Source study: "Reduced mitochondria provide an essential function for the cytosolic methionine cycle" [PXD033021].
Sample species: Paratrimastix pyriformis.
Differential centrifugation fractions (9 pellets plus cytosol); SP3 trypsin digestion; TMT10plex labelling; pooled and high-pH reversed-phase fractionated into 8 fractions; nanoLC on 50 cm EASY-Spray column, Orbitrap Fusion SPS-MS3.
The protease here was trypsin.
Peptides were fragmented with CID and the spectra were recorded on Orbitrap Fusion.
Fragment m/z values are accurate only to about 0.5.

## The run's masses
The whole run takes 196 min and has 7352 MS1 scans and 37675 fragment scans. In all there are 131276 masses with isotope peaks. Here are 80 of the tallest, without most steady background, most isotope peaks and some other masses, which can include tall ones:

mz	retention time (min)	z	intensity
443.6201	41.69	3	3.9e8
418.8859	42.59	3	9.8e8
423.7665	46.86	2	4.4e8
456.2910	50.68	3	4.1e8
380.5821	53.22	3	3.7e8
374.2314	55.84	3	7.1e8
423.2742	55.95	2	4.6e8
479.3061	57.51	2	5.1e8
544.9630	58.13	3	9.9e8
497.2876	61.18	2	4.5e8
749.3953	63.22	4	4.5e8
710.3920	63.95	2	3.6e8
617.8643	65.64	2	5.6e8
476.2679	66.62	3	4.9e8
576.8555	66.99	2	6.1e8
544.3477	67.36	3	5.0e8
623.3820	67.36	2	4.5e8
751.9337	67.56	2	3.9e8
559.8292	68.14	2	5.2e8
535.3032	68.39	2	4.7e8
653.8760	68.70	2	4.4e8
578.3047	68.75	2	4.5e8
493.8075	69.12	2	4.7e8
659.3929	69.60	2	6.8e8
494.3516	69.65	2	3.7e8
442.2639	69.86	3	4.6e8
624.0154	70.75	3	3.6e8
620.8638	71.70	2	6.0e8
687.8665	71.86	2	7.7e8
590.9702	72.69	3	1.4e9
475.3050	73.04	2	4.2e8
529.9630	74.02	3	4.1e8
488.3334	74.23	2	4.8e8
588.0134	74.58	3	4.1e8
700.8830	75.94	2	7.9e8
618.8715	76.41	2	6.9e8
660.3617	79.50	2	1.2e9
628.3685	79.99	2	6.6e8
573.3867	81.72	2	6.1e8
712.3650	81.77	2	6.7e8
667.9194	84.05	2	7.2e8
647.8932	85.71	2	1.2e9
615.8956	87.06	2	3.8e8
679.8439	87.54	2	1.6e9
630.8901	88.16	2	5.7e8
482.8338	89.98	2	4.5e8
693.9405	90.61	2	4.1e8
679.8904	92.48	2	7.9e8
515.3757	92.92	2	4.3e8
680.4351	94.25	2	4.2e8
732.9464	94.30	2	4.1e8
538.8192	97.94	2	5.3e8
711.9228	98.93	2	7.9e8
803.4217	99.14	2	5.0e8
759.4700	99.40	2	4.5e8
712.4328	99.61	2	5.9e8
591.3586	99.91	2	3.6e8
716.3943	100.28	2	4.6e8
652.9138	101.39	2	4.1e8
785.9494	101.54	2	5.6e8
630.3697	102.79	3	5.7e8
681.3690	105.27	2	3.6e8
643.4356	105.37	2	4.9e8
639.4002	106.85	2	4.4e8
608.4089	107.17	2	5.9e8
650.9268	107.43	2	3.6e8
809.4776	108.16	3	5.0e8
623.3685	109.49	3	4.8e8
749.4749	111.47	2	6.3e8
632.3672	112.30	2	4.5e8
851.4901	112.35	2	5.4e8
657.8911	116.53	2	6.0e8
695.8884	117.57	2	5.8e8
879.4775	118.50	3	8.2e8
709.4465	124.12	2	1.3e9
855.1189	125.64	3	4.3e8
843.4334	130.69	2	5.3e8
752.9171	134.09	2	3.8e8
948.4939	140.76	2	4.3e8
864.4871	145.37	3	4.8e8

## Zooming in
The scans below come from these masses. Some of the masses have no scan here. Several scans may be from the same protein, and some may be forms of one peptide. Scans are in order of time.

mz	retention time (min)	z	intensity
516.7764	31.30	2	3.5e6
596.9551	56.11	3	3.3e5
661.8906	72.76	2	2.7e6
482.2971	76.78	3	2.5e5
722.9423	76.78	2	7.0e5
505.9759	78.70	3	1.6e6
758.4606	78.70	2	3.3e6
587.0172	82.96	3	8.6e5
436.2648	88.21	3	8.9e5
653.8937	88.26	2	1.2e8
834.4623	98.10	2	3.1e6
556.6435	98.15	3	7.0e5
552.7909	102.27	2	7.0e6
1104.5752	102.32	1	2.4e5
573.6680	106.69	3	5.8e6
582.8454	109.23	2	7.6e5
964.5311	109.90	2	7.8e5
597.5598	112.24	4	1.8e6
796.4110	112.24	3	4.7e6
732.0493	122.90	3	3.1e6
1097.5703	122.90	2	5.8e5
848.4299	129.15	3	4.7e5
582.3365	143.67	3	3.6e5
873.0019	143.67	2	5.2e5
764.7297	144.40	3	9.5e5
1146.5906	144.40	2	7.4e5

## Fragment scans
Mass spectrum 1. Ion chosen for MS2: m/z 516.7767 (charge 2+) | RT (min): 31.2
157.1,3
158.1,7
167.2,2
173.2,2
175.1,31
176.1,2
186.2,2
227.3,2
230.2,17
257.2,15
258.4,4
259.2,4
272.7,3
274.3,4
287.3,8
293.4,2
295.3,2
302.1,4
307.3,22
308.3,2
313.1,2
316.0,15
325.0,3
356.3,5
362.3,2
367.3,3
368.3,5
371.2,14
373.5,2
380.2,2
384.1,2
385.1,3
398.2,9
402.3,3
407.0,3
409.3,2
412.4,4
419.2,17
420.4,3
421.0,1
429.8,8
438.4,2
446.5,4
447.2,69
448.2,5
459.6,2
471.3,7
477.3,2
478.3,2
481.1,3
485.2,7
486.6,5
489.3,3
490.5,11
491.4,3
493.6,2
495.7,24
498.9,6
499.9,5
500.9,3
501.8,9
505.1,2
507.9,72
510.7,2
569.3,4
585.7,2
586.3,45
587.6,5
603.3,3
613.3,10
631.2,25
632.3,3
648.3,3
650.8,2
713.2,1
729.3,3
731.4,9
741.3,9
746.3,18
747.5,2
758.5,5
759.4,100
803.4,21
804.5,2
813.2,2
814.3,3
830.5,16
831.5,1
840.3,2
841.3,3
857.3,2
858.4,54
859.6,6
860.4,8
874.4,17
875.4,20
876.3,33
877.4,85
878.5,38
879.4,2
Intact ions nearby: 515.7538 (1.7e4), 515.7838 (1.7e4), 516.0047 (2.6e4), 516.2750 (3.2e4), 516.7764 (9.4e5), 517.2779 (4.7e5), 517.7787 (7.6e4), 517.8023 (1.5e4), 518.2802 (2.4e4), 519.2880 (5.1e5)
Fragment annotation: 175.1: y1, 274.3: y2, 402.3: y3, 489.3: y4, 586.3: y5, 746.3: y6, 287.3: b1, 447.2: b2, 631.2: b4, 759.4: b5, 858.4: b6, 157.1: y1-H2O, 158.1: y1-NH3, 257.2: y2-NH3, 471.3: y4-H2O, 569.3: y5-NH3, 613.3: b4-H2O, 741.3: b5-H2O, 841.3: b6-NH3, 259.2: a1, 419.2: a2, 603.3: a4, 731.4: a5, 830.5: a6, 507.9: parent-H2O²⁺, 448.2: b2 isotope, 632.3: b4 isotope, 747.5: y6 isotope
Candidate peptides: {"[+229.1629]-GC[+57.0215]PSQVR": 0.99}
Protein: dihydropyrimidine dehydrogenase (NADP(+)) (PAPYR_2780, A0ABQ8UP25)

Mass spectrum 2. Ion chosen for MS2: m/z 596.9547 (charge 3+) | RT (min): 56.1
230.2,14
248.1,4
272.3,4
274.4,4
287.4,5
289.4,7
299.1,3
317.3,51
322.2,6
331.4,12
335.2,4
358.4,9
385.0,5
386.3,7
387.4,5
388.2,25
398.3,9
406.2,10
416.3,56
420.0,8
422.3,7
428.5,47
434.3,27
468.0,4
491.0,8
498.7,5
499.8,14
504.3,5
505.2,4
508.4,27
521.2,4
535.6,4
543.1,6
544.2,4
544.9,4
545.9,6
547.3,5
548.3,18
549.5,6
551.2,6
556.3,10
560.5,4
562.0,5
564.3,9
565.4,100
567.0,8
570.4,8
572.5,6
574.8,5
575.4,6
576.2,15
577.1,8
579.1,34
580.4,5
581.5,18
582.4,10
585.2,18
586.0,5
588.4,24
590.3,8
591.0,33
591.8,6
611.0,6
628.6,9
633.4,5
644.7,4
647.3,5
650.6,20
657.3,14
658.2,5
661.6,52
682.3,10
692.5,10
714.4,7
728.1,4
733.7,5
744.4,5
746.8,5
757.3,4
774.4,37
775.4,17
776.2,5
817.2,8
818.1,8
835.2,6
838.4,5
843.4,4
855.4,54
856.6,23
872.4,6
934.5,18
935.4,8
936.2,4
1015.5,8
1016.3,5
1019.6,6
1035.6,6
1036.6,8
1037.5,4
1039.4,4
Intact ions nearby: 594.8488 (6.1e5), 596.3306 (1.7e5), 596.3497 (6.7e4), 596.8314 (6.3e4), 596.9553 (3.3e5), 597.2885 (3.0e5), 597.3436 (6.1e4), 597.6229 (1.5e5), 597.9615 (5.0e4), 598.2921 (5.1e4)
Fragment annotation: 335.2: y2, 406.2: y3, 657.3: y5, 855.4: y7, 428.5: y7²⁺, 1015.5: y8, 508.4: y8²⁺, 548.3: b3, 774.4: b5, 934.5: b6, 567.0: b8²⁺, 692.5: b10²⁺, 388.2: y3-H2O, 331.4: b4²⁺ or b1, 591.0: parent-H2O³⁺, 658.2: y5 isotope, 775.4: b5 isotope, 856.6: y7 isotope, 935.4: b6 isotope, 1016.3: y8 isotope
Candidate peptides: {"[+229.1629]-TC[+57.0215]GLLC[+57.0215]PTNHAC[+57.0215]R": 0.99}
Protein: dihydropyrimidine dehydrogenase (NADP(+)) (PAPYR_2780, A0ABQ8UP25)

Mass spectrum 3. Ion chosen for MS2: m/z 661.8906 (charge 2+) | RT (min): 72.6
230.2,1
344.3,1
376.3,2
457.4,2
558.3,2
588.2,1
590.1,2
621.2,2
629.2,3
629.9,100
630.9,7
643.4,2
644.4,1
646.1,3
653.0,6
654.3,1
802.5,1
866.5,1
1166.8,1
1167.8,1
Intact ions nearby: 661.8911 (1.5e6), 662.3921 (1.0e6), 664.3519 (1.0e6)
Fragment annotation: 376.3: y1, 344.3: b1, 457.4: b2, 653.0: parent-H2O²⁺
Candidate peptides: {"[+229.1629]-NITIM[+15.9949]EK[+229.1629]": 0.75, "[+229.1629]-NLTM[+15.9949]EIK[+229.1629]": 0.05, "[+229.1629]-NIM[+15.9949]ETIK[+229.1629]": 0.05}
More than one peptide fits the precursor and some of the fragments.
Protein: dihydropyrimidine dehydrogenase (NADP(+)) (PAPYR_2780, A0ABQ8UP25), if the peptide is right

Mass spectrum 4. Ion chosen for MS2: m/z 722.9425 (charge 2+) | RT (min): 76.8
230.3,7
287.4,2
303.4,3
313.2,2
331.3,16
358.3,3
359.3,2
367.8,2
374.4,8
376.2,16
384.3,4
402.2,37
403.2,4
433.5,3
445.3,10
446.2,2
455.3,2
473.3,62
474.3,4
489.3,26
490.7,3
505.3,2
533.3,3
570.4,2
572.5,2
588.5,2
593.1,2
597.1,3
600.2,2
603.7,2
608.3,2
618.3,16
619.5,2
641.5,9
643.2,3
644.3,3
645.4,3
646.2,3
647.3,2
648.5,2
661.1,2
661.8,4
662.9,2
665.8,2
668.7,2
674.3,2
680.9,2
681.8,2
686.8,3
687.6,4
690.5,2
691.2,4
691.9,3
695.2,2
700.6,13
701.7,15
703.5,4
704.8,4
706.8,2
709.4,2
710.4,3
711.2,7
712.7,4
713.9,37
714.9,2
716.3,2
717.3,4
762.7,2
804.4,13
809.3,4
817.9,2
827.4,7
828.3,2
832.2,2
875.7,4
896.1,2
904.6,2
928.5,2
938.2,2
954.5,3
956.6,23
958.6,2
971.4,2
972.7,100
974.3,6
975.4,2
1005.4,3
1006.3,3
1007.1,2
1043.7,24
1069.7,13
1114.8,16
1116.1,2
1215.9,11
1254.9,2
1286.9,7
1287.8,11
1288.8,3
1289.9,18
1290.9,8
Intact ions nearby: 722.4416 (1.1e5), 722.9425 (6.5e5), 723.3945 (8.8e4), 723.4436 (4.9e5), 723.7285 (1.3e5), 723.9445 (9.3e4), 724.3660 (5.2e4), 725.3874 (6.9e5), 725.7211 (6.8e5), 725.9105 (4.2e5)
Fragment annotation: 376.2: y1, 489.3: y2, 618.3: y3, 804.4: y5, 875.7: y6, 972.7: y7, 1043.7: y8, 1114.8: y9, 331.3: b1, 402.2: b2, 473.3: b3, 641.5: b5, 827.4: b7, 956.6: b8, 1069.7: b9, 358.3: y1-H2O, 384.3: b2-H2O, 455.3: b3-H2O, 710.4: b6-H2O, 303.4: a1, 374.4: a2, 445.3: a3, 713.9: parent-H2O²⁺, 403.2: b2 isotope, 474.3: b3 isotope, 619.5: y3 isotope, 828.3: b7 isotope
Candidate peptides: {"[+229.1629]-TAAPASVEIK[+229.1629]": 0.99}
Protein: dihydropyrimidine dehydrogenase (NADP(+)) (PAPYR_2780, A0ABQ8UP25)

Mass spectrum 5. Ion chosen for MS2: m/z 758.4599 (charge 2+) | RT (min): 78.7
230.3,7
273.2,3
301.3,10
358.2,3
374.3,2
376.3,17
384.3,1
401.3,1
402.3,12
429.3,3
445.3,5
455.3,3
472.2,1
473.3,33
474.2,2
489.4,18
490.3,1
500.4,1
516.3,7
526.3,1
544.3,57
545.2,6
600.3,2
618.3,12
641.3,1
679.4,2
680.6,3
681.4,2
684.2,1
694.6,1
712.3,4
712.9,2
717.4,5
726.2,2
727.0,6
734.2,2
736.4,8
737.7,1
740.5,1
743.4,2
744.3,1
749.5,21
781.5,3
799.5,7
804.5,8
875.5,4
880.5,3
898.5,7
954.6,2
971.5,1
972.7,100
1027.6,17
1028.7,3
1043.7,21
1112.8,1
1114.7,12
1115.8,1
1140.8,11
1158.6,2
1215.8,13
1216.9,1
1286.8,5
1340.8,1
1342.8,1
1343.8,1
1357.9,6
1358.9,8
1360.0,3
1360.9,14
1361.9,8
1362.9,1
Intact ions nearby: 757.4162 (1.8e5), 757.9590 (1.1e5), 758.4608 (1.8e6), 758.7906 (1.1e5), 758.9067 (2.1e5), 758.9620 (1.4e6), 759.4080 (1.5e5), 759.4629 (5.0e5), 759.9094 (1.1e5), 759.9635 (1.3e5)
Against scan 4, this peptide measures about 71.03 Da heavier. Recurring here: that scan's y1, y2, y3, y5, y6, y7, y8 and y9. Moved by the same mass: scan 4's b1 to 402.3 (b2 here), b2 to 473.3 (b3 here), b3 to 544.3 (b4 here), b7 to 898.5 (b8 here), b8 to 1027.6 (b9 here).
Fragment annotation: 376.3: y1, 489.4: y2, 618.3: y3, 717.4: y4, 804.5: y5, 875.5: y6, 972.7: y7, 1043.7: y8, 1114.7: y9, 1215.8: y10, 301.3: b1, 402.3: b2, 473.3: b3, 544.3: b4, 799.5: b7, 898.5: b8, 1027.6: b9, 1140.8: b10, 358.2: y1-H2O, 429.3: y6-H2O²⁺, 954.6: y7-H2O, 455.3: b3-H2O, 781.5: b7-H2O, 880.5: b8-H2O, 273.2: a1, 374.3: a2, 445.3: a3, 516.3: a4, 749.5: parent-H2O²⁺, 474.2: b3 isotope, 490.3: y2 isotope, 545.2: b4 isotope, 1028.7: b9 isotope, 1115.8: y9 isotope, 1216.9: y10 isotope
Candidate peptides: {"[+229.1629]-ATAAPASVEIK[+229.1629]": 0.99}
Protein: dihydropyrimidine dehydrogenase (NADP(+)) (PAPYR_2780, A0ABQ8UP25)

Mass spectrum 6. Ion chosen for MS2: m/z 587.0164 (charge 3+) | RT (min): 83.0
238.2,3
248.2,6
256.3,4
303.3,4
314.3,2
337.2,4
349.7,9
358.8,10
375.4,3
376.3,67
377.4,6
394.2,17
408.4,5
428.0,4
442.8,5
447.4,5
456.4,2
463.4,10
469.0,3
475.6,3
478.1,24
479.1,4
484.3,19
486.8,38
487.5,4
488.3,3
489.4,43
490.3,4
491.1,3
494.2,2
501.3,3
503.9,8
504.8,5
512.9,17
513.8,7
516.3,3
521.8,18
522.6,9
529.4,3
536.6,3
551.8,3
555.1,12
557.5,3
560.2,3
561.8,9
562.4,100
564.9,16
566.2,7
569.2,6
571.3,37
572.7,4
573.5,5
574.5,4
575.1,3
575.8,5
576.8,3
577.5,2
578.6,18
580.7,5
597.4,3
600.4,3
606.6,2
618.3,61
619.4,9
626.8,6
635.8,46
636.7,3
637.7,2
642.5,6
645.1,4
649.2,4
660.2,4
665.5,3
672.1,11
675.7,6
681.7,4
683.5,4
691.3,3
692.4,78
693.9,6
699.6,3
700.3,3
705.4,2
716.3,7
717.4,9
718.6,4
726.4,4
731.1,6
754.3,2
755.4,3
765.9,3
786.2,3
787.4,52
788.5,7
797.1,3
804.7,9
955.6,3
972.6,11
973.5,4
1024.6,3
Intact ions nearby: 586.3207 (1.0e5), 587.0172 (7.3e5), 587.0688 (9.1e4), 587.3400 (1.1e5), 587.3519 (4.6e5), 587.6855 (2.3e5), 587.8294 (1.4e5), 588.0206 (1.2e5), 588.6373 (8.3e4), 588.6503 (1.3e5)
Compared with scan 5, the neutral mass is about 243.12 Da heavier. The peaks in common include that scan's y1, y2, y3, y4, y5 and y7. Shifted by that mass: that scan's b4 to 787.4 (b7 here).
Fragment annotation: 376.3: y1, 489.4: y2, 618.3: y3, 717.4: y4, 804.7: y5, 972.6: y7, 486.8: y7²⁺, 358.8: b6²⁺, 787.4: b7, 394.2: b7²⁺, 521.8: b10²⁺, 571.3: b11²⁺, 635.8: b12²⁺, 692.4: b13²⁺, 512.9: b10-H2O²⁺, 562.4: b11-H2O²⁺, 478.1: y7-H2O²⁺ or b9²⁺, 377.4: y1 isotope, 490.3: y2 isotope, 619.4: y3 isotope, 788.5: b7 isotope, 973.5: y7 isotope
Candidate peptides: {"[+229.1629]-TAAATAAPASVEIK[+229.1629]": 0.99}
Protein: dihydropyrimidine dehydrogenase (NADP(+)) (PAPYR_2780, A0ABQ8UP25)

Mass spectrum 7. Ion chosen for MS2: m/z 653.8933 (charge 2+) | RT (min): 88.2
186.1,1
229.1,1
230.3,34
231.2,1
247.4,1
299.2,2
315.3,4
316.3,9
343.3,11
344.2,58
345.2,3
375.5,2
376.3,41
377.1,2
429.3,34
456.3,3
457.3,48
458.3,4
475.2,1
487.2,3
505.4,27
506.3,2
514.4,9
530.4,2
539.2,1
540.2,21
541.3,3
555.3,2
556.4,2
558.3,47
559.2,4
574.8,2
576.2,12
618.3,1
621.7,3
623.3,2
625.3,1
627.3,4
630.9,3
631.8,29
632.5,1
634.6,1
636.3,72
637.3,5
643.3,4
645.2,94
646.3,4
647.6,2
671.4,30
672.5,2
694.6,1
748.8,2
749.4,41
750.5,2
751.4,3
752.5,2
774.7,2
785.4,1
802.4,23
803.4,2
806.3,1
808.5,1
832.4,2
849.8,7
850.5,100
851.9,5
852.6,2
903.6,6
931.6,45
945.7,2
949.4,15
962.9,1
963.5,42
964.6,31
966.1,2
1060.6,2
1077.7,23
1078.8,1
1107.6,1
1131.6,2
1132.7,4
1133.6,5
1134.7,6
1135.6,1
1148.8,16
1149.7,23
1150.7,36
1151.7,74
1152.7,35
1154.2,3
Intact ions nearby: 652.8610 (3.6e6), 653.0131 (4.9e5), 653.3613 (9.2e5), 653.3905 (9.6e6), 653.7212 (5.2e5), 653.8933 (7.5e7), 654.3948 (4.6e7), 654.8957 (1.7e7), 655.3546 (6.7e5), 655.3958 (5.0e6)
Fragment annotation: 376.3: y1, 505.4: y2, 636.3: y3, 749.4: y4, 850.5: y5, 963.5: y6, 344.2: b1, 457.3: b2, 558.3: b3, 671.4: b4, 802.4: b5, 931.6: b6, 487.2: y2-H2O, 540.2: b3-H2O, 316.3: a1, 429.3: a2, 530.4: a3, 643.3: a4, 903.6: a6, 645.2: parent-H2O²⁺, 377.1: y1 isotope, 458.3: b2 isotope, 506.3: y2 isotope, 559.2: b3 isotope, 637.3: y3 isotope, 672.5: b4 isotope, 750.5: y4 isotope, 803.4: b5 isotope, 964.6: y6 isotope
Candidate peptides: {"[+229.1629]-NITIMEK[+229.1629]": 0.99}
Protein: dihydropyrimidine dehydrogenase (NADP(+)) (PAPYR_2780, A0ABQ8UP25)

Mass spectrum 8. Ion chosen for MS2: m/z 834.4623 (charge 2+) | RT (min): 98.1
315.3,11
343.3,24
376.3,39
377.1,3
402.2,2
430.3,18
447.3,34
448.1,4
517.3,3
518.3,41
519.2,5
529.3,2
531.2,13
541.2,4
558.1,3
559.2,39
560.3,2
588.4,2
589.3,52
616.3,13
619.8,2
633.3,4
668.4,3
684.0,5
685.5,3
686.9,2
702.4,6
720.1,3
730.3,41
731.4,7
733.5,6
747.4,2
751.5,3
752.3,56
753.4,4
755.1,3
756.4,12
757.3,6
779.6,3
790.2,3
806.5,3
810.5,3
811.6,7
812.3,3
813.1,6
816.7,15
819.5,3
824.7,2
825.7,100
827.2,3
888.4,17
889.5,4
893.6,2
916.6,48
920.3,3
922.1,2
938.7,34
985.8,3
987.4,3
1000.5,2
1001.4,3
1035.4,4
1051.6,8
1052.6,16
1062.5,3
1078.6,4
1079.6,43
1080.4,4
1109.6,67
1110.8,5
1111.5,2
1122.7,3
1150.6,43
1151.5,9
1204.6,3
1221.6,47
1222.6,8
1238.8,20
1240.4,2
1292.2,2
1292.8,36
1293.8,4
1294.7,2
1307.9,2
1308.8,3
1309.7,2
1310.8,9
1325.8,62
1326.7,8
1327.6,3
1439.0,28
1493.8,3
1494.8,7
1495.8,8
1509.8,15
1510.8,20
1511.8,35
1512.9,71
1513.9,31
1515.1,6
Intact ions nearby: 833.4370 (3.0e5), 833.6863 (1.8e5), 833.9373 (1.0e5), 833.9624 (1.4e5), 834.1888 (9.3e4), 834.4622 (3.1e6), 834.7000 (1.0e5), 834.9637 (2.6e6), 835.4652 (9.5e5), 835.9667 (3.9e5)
Fragment annotation: 376.3: y1, 447.3: y2, 518.3: y3, 589.3: y4, 752.3: y5, 938.7: y6, 1052.6: y7, 1109.6: y8, 1238.8: y9, 1325.8: y10, 343.3: b1, 430.3: b2, 559.2: b3, 616.3: b4, 730.3: b5, 916.6: b6, 1079.6: b7, 1150.6: b8, 1221.6: b9, 1292.8: b10, 541.2: b3-H2O, 1062.5: b7-NH3, 1204.6: b9-NH3, 315.3: a1, 402.2: a2, 531.2: a3, 588.4: a4, 888.4: a6, 1051.6: a7, 825.7: parent-H2O²⁺, 377.1: y1 isotope, 448.1: y2 isotope, 519.2: y3 isotope, 560.3: b3 isotope, 731.4: b5 isotope, 753.4: y5 isotope, 1080.4: b7 isotope, 1110.8: y8 isotope, 1151.5: b8 isotope, 1222.6: b9 isotope, 1293.8: b10 isotope, 1326.7: y10 isotope
Candidate peptides: {"[+229.1629]-LSEGNWYAAAK[+229.1629]": 0.99}
Protein: dihydropyrimidine dehydrogenase (NADP(+)) (PAPYR_2780, A0ABQ8UP25)

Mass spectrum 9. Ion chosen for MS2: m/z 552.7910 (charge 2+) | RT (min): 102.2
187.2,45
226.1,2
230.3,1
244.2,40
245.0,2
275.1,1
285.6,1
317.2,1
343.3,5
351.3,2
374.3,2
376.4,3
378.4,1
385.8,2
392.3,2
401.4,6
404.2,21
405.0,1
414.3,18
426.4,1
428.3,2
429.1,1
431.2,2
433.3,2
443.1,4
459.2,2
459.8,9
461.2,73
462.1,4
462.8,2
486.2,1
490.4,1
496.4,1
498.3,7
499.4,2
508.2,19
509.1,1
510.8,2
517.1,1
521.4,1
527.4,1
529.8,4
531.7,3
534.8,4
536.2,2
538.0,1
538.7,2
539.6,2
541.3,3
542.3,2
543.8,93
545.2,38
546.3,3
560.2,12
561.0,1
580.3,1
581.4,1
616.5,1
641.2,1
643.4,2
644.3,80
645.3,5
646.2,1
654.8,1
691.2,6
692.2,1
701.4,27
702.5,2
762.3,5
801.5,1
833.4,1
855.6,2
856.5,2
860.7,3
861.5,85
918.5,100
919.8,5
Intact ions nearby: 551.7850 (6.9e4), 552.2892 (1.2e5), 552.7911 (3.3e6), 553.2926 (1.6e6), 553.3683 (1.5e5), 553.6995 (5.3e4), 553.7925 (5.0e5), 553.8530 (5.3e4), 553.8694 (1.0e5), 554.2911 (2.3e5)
Fragment annotation: 187.2: y2, 244.2: y3, 404.2: y4, 461.2: y5, 560.2: y6, 691.2: y7, 762.3: y8, 343.3: b1, 414.3: b2, 545.2: b3, 644.3: b4, 701.4: b5, 861.5: b6, 918.5: b7, 226.1: y3-H2O, 543.8: parent-H2O²⁺, 462.1: y5 isotope, 546.3: b3 isotope, 561.0: y6 isotope, 645.3: b4 isotope, 692.2: y7 isotope, 702.5: b5 isotope
Candidate peptides: {"[+229.1629]-IAMVGC[+57.0215]GPA": 0.99}
Protein: dihydropyrimidine dehydrogenase (NADP(+)) (PAPYR_2780, A0ABQ8UP25)

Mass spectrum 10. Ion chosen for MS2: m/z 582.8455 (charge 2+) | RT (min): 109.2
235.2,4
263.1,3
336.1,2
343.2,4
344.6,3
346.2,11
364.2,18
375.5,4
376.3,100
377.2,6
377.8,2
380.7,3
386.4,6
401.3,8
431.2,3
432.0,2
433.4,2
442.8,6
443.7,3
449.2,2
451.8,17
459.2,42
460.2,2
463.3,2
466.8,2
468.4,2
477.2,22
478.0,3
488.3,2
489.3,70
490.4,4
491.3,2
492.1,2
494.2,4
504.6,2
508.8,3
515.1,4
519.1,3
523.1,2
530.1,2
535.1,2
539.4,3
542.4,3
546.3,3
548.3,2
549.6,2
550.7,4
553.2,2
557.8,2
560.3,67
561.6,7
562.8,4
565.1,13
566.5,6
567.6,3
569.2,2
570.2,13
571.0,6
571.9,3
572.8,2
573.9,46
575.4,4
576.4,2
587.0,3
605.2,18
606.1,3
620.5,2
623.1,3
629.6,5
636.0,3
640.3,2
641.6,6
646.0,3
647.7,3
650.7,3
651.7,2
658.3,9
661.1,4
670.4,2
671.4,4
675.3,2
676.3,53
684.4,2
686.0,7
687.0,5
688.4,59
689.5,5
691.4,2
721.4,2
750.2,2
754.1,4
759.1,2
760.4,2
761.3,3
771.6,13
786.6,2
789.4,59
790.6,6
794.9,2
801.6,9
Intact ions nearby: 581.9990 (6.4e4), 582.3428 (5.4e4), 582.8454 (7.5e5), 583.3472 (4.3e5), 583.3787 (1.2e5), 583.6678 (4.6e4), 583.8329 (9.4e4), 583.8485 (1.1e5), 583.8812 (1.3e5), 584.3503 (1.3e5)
Fragment annotation: 376.3: y1, 489.3: y2, 560.3: y3, 688.4: y4, 801.6: y5, 451.8: y6²⁺, 263.1: b2, 364.2: b3, 477.2: b4, 605.2: b5, 676.3: b6, 789.4: b7, 542.4: y3-H2O, 346.2: b3-H2O, 459.2: b4-H2O, 658.3: b6-H2O, 573.9: parent-H2O²⁺, 377.2: y1 isotope, 460.2: b4-H2O isotope, 490.4: y2 isotope, 606.1: b5 isotope, 689.5: y4 isotope
Candidate peptides: {"DFTLQALK[+229.1629]": 0.99}
Protein: dihydropyrimidine dehydrogenase (NADP(+)) (PAPYR_2780, A0ABQ8UP25)

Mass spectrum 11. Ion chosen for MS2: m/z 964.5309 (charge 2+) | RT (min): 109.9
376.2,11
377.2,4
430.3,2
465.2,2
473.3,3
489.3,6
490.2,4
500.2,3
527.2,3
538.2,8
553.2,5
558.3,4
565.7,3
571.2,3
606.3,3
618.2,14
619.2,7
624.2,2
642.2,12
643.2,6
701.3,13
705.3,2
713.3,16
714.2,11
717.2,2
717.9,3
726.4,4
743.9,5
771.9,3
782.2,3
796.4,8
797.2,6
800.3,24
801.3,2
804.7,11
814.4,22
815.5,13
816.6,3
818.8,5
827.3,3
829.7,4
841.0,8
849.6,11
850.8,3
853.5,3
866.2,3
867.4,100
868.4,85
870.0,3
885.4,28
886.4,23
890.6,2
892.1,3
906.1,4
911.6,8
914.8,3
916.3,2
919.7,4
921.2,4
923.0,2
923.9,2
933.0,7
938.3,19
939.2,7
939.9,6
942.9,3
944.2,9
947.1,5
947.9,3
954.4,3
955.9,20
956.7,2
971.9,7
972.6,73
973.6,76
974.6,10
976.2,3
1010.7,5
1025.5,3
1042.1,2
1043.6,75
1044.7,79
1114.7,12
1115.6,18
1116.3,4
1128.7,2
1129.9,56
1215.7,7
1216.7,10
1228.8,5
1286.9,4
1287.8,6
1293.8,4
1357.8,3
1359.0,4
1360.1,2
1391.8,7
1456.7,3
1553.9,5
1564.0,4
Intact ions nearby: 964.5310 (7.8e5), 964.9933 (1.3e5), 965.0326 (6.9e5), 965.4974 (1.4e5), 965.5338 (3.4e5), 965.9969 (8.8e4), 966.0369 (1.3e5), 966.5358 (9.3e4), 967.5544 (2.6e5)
Compared with scan 6, the neutral mass is about 169.02 Da heavier. Recurring here: scan 6's y1, y2, y3 and y7.
Fragment annotation: 376.2: y1, 489.3: y2, 618.2: y3, 972.6: y7, 1043.6: y8, 1114.7: y9, 1215.7: y10, 1357.8: y12, 849.6: y16²⁺, 500.2: b5, 571.2: b6, 642.2: b7, 713.3: b8, 814.4: b9, 885.4: b10, 553.2: b6-H2O, 624.2: b7-H2O, 796.4: b9-H2O, 867.4: b10-H2O, 377.2: y1 isotope, 619.2: y3 isotope, 643.2: b7 isotope, 815.5: b9 isotope
Candidate peptides: {"[+42.0106]-STPATAAATAAPASVEIK[+229.1629]": 0.99}
Protein: dihydropyrimidine dehydrogenase (NADP(+)) (PAPYR_2780, A0ABQ8UP25)

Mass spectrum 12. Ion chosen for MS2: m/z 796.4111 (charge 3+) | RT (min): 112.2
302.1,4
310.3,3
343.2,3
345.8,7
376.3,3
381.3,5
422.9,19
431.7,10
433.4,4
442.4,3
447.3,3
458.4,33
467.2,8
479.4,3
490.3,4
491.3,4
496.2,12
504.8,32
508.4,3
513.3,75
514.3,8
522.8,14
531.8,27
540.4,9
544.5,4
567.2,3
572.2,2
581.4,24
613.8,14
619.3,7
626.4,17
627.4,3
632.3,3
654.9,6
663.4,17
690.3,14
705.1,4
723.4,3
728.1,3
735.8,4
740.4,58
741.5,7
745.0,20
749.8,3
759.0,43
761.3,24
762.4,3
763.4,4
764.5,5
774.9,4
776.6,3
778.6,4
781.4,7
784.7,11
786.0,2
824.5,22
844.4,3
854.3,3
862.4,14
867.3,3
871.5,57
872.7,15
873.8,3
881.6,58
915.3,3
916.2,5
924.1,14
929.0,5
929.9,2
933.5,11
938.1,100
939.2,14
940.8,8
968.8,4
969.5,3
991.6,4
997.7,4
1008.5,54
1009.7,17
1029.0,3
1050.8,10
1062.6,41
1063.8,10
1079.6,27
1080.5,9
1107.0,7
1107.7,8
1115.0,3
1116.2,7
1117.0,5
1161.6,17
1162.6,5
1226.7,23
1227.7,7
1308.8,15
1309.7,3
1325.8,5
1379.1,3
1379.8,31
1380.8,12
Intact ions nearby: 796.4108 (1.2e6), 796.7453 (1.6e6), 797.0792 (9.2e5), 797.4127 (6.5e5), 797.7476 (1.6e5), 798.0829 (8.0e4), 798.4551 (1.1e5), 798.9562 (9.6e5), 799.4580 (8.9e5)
Fragment annotation: 513.3: y4, 626.4: y5, 740.4: y6, 871.5: y7, 1008.5: y8, 504.8: y8²⁺, 1079.6: y9, 540.4: y9²⁺, 1226.7: y10, 613.8: y10²⁺, 1325.8: y11, 663.4: y11²⁺, 728.1: y12²⁺, 1029.0: y18²⁺, 491.3: b2, 619.3: b3, 690.3: b4, 761.3: b5, 862.4: b6, 933.5: b7, 1062.6: b8, 1161.6: b9, 581.4: b9²⁺, 1379.8: b11, 759.0: b12²⁺, 824.5: b13²⁺, 881.6: b14²⁺, 938.1: b15²⁺, 1050.8: b17²⁺, 723.4: y6-NH3, 991.6: y8-NH3, 1308.8: b10 or y11-NH3, 514.3: y4 isotope, 627.4: y5 isotope, 741.5: y6 isotope, 762.4: b5 isotope, 872.7: y7 isotope, 1009.7: y8 isotope, 1080.5: y9 isotope, 1162.6: b9 isotope, 1227.7: y10 isotope, 1380.8: b11 isotope
Candidate peptides: {"[+229.1629]-TC[+57.0215]QAATAEVFAHMNIPQIR": 0.99}
Protein: dihydropyrimidine dehydrogenase (NADP(+)) (PAPYR_2780, A0ABQ8UP25)

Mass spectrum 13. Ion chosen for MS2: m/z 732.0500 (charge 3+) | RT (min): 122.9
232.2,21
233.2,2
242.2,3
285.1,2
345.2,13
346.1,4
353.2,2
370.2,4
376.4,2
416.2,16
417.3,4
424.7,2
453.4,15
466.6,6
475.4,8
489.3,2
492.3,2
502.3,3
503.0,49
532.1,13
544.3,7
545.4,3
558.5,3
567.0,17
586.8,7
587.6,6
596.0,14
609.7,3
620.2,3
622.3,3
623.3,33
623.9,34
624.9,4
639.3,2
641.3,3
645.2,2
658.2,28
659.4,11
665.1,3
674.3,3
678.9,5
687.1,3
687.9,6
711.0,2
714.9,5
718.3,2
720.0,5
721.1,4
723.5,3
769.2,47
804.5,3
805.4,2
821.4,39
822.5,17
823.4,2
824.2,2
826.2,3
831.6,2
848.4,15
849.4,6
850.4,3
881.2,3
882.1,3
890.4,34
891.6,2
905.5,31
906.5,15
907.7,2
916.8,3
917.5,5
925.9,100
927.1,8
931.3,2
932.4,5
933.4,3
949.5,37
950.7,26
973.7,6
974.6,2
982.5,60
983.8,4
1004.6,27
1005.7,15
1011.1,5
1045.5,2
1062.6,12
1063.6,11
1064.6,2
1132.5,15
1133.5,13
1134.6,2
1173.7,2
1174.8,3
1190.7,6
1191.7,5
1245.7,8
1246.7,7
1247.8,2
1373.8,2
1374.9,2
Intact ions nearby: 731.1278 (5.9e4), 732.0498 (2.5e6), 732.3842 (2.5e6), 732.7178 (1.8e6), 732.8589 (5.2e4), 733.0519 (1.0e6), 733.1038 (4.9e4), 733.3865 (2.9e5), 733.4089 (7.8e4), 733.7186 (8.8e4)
Fragment annotation: 232.2: y2, 345.2: y3, 416.2: y4, 544.3: y5, 658.2: y6, 821.4: y7, 949.5: y8, 475.4: y8²⁺, 1062.6: y9, 532.1: y9²⁺, 1190.7: y10, 596.0: y10²⁺, 917.5: y16²⁺, 492.3: b2, 848.4: b5, 905.5: b6, 453.4: b6²⁺, 1004.6: b7, 503.0: b7²⁺, 1132.5: b8, 567.0: b8²⁺, 1245.7: b9, 623.3: b9²⁺, 1373.8: b10, 769.2: b11²⁺, 890.4: b13²⁺, 925.9: b14²⁺, 982.5: b15²⁺, 641.3: y6-NH3, 718.3: b4-NH3, 417.3: y4 isotope, 545.4: y5 isotope, 822.5: y7 isotope, 849.4: b5 isotope, 906.5: b6 isotope, 1005.7: b7 isotope, 1133.5: b8 isotope, 1191.7: y10 isotope, 1246.7: b9 isotope, 1374.9: b10 isotope
Candidate peptides: {"[+229.1629]-MMQDLGVQIQYNQALGR": 0.99}
Protein: dihydropyrimidine dehydrogenase (NADP(+)) (PAPYR_2780, A0ABQ8UP25)

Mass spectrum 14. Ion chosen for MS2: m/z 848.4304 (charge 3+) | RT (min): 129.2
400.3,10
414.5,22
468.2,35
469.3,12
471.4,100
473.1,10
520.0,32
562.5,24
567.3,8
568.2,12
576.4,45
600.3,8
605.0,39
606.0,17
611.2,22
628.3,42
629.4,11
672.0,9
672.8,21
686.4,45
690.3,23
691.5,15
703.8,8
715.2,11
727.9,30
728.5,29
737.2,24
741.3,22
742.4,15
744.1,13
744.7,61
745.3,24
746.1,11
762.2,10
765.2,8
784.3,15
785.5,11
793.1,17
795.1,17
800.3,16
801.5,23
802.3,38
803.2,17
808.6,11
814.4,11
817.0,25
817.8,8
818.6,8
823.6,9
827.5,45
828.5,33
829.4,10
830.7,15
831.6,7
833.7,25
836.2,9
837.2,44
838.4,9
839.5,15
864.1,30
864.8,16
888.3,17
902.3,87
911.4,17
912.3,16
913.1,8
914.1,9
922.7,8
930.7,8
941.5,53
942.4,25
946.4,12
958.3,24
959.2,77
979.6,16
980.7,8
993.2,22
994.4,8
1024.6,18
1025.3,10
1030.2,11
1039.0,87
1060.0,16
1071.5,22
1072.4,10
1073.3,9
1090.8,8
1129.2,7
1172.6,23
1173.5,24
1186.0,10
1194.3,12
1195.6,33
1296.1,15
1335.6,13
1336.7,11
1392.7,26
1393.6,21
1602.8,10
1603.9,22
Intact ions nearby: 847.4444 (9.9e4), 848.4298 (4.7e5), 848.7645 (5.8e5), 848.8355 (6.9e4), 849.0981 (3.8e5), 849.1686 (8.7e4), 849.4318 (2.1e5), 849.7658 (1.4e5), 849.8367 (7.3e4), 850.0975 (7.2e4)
Fragment annotation: 468.2: y4, 628.3: y5, 741.3: y6, 911.4: y8, 1071.5: y9, 1172.6: y10, 1335.6: y11, 1392.7: y12, 1602.8: y14, 802.3: y14²⁺, 690.3: b4, 827.5: b5, 941.5: b6, 471.4: b6²⁺, 520.0: b7²⁺, 576.4: b8²⁺, 605.0: b9²⁺, 686.4: b10²⁺, 737.2: b11²⁺, 817.0: b12²⁺, 902.3: b14²⁺, 414.5: b5²⁺ or a2, 469.3: y4 isotope, 629.4: y5 isotope, 942.4: b6 isotope, 1072.4: y9 isotope, 1336.7: y11 isotope, 1393.6: y12 isotope
Candidate peptides: {"[+229.1629]-VLFTHNPLGYTC[+57.0215]GLLC[+57.0215]PTNH": 0.99}
Protein: dihydropyrimidine dehydrogenase (NADP(+)) (PAPYR_2780, A0ABQ8UP25)

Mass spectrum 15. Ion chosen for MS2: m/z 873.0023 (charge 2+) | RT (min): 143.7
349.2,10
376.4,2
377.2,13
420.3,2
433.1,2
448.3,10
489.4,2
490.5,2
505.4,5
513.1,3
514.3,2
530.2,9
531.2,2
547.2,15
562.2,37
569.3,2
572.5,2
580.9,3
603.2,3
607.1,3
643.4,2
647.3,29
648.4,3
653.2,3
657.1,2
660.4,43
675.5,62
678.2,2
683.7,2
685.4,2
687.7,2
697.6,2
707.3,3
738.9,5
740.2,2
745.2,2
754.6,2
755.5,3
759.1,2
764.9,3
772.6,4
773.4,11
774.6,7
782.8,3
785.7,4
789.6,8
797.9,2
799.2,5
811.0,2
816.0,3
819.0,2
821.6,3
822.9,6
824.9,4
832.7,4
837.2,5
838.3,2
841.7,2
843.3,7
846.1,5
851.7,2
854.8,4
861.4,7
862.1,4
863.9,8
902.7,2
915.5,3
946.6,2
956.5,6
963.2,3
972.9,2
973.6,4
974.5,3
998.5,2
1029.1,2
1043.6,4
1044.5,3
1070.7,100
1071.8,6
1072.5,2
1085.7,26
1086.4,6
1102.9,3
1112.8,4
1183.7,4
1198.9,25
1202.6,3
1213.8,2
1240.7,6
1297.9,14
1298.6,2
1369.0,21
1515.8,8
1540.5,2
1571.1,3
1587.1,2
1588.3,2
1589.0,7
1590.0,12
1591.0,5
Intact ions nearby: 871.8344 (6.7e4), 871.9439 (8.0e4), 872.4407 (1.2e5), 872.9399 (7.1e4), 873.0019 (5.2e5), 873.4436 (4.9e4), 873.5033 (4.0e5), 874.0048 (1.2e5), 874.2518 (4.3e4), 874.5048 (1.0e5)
Fragment annotation: 547.2: y4, 660.4: y5, 789.6: y6, 902.7: y7, 973.6: y8, 1070.7: y9, 1183.7: y10, 1240.7: y11, 1297.9: y12, 1369.0: y13, 377.2: b1, 448.3: b2, 505.4: b3, 562.2: b4, 675.5: b5, 1085.7: b9, 1198.9: b10, 1571.1: b13, 530.2: y4-NH3, 643.4: y5-NH3, 349.2: a1, 420.3: a2, 647.3: a5, 863.9: parent-H2O²⁺, 531.2: y4-NH3 isotope, 1071.8: y9 isotope
Candidate peptides: {"[+229.1629]-FAGGIPAIEIPQFR": 0.99}
Protein: dihydropyrimidine dehydrogenase (NADP(+)) (PAPYR_2780, A0ABQ8UP25)

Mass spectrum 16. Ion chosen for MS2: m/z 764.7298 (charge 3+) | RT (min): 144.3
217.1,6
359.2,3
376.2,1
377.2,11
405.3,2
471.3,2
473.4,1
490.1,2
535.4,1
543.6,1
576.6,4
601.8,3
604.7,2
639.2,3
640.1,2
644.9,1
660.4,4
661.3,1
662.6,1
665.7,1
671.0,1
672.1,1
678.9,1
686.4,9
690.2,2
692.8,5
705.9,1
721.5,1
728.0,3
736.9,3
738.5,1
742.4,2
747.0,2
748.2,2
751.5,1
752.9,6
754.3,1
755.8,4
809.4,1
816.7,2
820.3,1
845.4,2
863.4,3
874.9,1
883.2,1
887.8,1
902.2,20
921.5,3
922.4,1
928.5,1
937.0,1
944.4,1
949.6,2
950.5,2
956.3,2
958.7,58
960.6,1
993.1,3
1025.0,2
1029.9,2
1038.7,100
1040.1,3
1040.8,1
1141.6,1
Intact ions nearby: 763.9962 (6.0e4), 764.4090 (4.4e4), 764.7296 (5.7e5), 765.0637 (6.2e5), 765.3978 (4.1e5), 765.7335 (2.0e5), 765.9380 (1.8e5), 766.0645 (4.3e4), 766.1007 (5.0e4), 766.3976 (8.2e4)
Compared with scan 14, this peptide measures about 251.10 Da lighter. Recurring here: that scan's b6²⁺, b8²⁺, b10²⁺, b11²⁺ and b14²⁺. Shifted by that mass: scan 14's y4 to 217.1 (y2 here), y5 to 377.2 (y3 here), y8 to 660.4 (y6 here), y10 to 921.5 (y8 here).
Fragment annotation: 217.1: y2, 377.2: y3, 660.4: y6, 921.5: y8, 471.3: b6²⁺, 576.6: b8²⁺, 686.4: b10²⁺, 736.9: b11²⁺, 902.2: b14²⁺, 958.7: b15²⁺, 359.2: y3-H2O, 728.0: b11-H2O²⁺, 949.6: b15-H2O²⁺, 1038.7: b7 or b16²⁺, 661.3: y6 isotope, 922.4: y8 isotope
Candidate peptides: {"[+229.1629]-VLFTHNPLGYTC[+57.0215]GLLC[+57.0215]PT": 0.99}
Protein: dihydropyrimidine dehydrogenase (NADP(+)) (PAPYR_2780, A0ABQ8UP25)

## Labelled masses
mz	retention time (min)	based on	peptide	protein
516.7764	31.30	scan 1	[+229.1629]-GC[+57.0215]PSQVR	dihydropyrimidine dehydrogenase (NADP(+)) (A0ABQ8UP25)
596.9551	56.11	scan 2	[+229.1629]-TC[+57.0215]GLLC[+57.0215]PTNHAC[+57.0215]R	dihydropyrimidine dehydrogenase (NADP(+)) (A0ABQ8UP25)
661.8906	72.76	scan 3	[+229.1629]-NITIM[+15.9949]EK[+229.1629] (uncertain)	dihydropyrimidine dehydrogenase (NADP(+)) (A0ABQ8UP25), if the peptide is right
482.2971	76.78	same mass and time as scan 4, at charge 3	[+229.1629]-TAAPASVEIK[+229.1629]	dihydropyrimidine dehydrogenase (NADP(+)) (A0ABQ8UP25)
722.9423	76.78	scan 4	[+229.1629]-TAAPASVEIK[+229.1629]	dihydropyrimidine dehydrogenase (NADP(+)) (A0ABQ8UP25)
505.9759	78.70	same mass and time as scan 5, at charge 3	[+229.1629]-ATAAPASVEIK[+229.1629]	dihydropyrimidine dehydrogenase (NADP(+)) (A0ABQ8UP25)
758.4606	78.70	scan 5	[+229.1629]-ATAAPASVEIK[+229.1629]	dihydropyrimidine dehydrogenase (NADP(+)) (A0ABQ8UP25)
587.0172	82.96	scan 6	[+229.1629]-TAAATAAPASVEIK[+229.1629]	dihydropyrimidine dehydrogenase (NADP(+)) (A0ABQ8UP25)
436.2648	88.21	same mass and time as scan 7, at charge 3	[+229.1629]-NITIMEK[+229.1629]	dihydropyrimidine dehydrogenase (NADP(+)) (A0ABQ8UP25)
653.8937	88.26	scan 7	[+229.1629]-NITIMEK[+229.1629]	dihydropyrimidine dehydrogenase (NADP(+)) (A0ABQ8UP25)
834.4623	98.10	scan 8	[+229.1629]-LSEGNWYAAAK[+229.1629]	dihydropyrimidine dehydrogenase (NADP(+)) (A0ABQ8UP25)
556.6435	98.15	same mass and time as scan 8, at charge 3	[+229.1629]-LSEGNWYAAAK[+229.1629]	dihydropyrimidine dehydrogenase (NADP(+)) (A0ABQ8UP25)
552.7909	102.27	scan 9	[+229.1629]-IAMVGC[+57.0215]GPA	dihydropyrimidine dehydrogenase (NADP(+)) (A0ABQ8UP25)
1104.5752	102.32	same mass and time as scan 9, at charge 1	[+229.1629]-IAMVGC[+57.0215]GPA	dihydropyrimidine dehydrogenase (NADP(+)) (A0ABQ8UP25)
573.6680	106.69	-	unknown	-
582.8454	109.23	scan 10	DFTLQALK[+229.1629]	dihydropyrimidine dehydrogenase (NADP(+)) (A0ABQ8UP25)
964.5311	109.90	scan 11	[+42.0106]-STPATAAATAAPASVEIK[+229.1629]	dihydropyrimidine dehydrogenase (NADP(+)) (A0ABQ8UP25)
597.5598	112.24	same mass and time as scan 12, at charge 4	[+229.1629]-TC[+57.0215]QAATAEVFAHMNIPQIR	dihydropyrimidine dehydrogenase (NADP(+)) (A0ABQ8UP25)
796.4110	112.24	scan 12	[+229.1629]-TC[+57.0215]QAATAEVFAHMNIPQIR	dihydropyrimidine dehydrogenase (NADP(+)) (A0ABQ8UP25)
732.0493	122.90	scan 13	[+229.1629]-MMQDLGVQIQYNQALGR	dihydropyrimidine dehydrogenase (NADP(+)) (A0ABQ8UP25)
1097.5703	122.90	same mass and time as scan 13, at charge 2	[+229.1629]-MMQDLGVQIQYNQALGR	dihydropyrimidine dehydrogenase (NADP(+)) (A0ABQ8UP25)
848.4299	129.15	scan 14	[+229.1629]-VLFTHNPLGYTC[+57.0215]GLLC[+57.0215]PTNH	dihydropyrimidine dehydrogenase (NADP(+)) (A0ABQ8UP25)
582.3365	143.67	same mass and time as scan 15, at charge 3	[+229.1629]-FAGGIPAIEIPQFR	dihydropyrimidine dehydrogenase (NADP(+)) (A0ABQ8UP25)
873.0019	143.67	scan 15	[+229.1629]-FAGGIPAIEIPQFR	dihydropyrimidine dehydrogenase (NADP(+)) (A0ABQ8UP25)
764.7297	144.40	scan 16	[+229.1629]-VLFTHNPLGYTC[+57.0215]GLLC[+57.0215]PT	dihydropyrimidine dehydrogenase (NADP(+)) (A0ABQ8UP25)
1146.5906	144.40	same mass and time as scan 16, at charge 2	[+229.1629]-VLFTHNPLGYTC[+57.0215]GLLC[+57.0215]PT	dihydropyrimidine dehydrogenase (NADP(+)) (A0ABQ8UP25)

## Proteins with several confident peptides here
- Scans 1, 2, 4, 5, 6, 7, 8, 9, 10, 11, 12, 13, 14, 15 and 16: 15 peptides of dihydropyrimidine dehydrogenase (NADP(+)) (PAPYR_2780, A0ABQ8UP25). These scans cover residues 2-19, 89-95, 103-136, 153-171, 185-193, 208-214, 217-230 and 242-266 of its 1051 residues. Scan 3 may belong here too.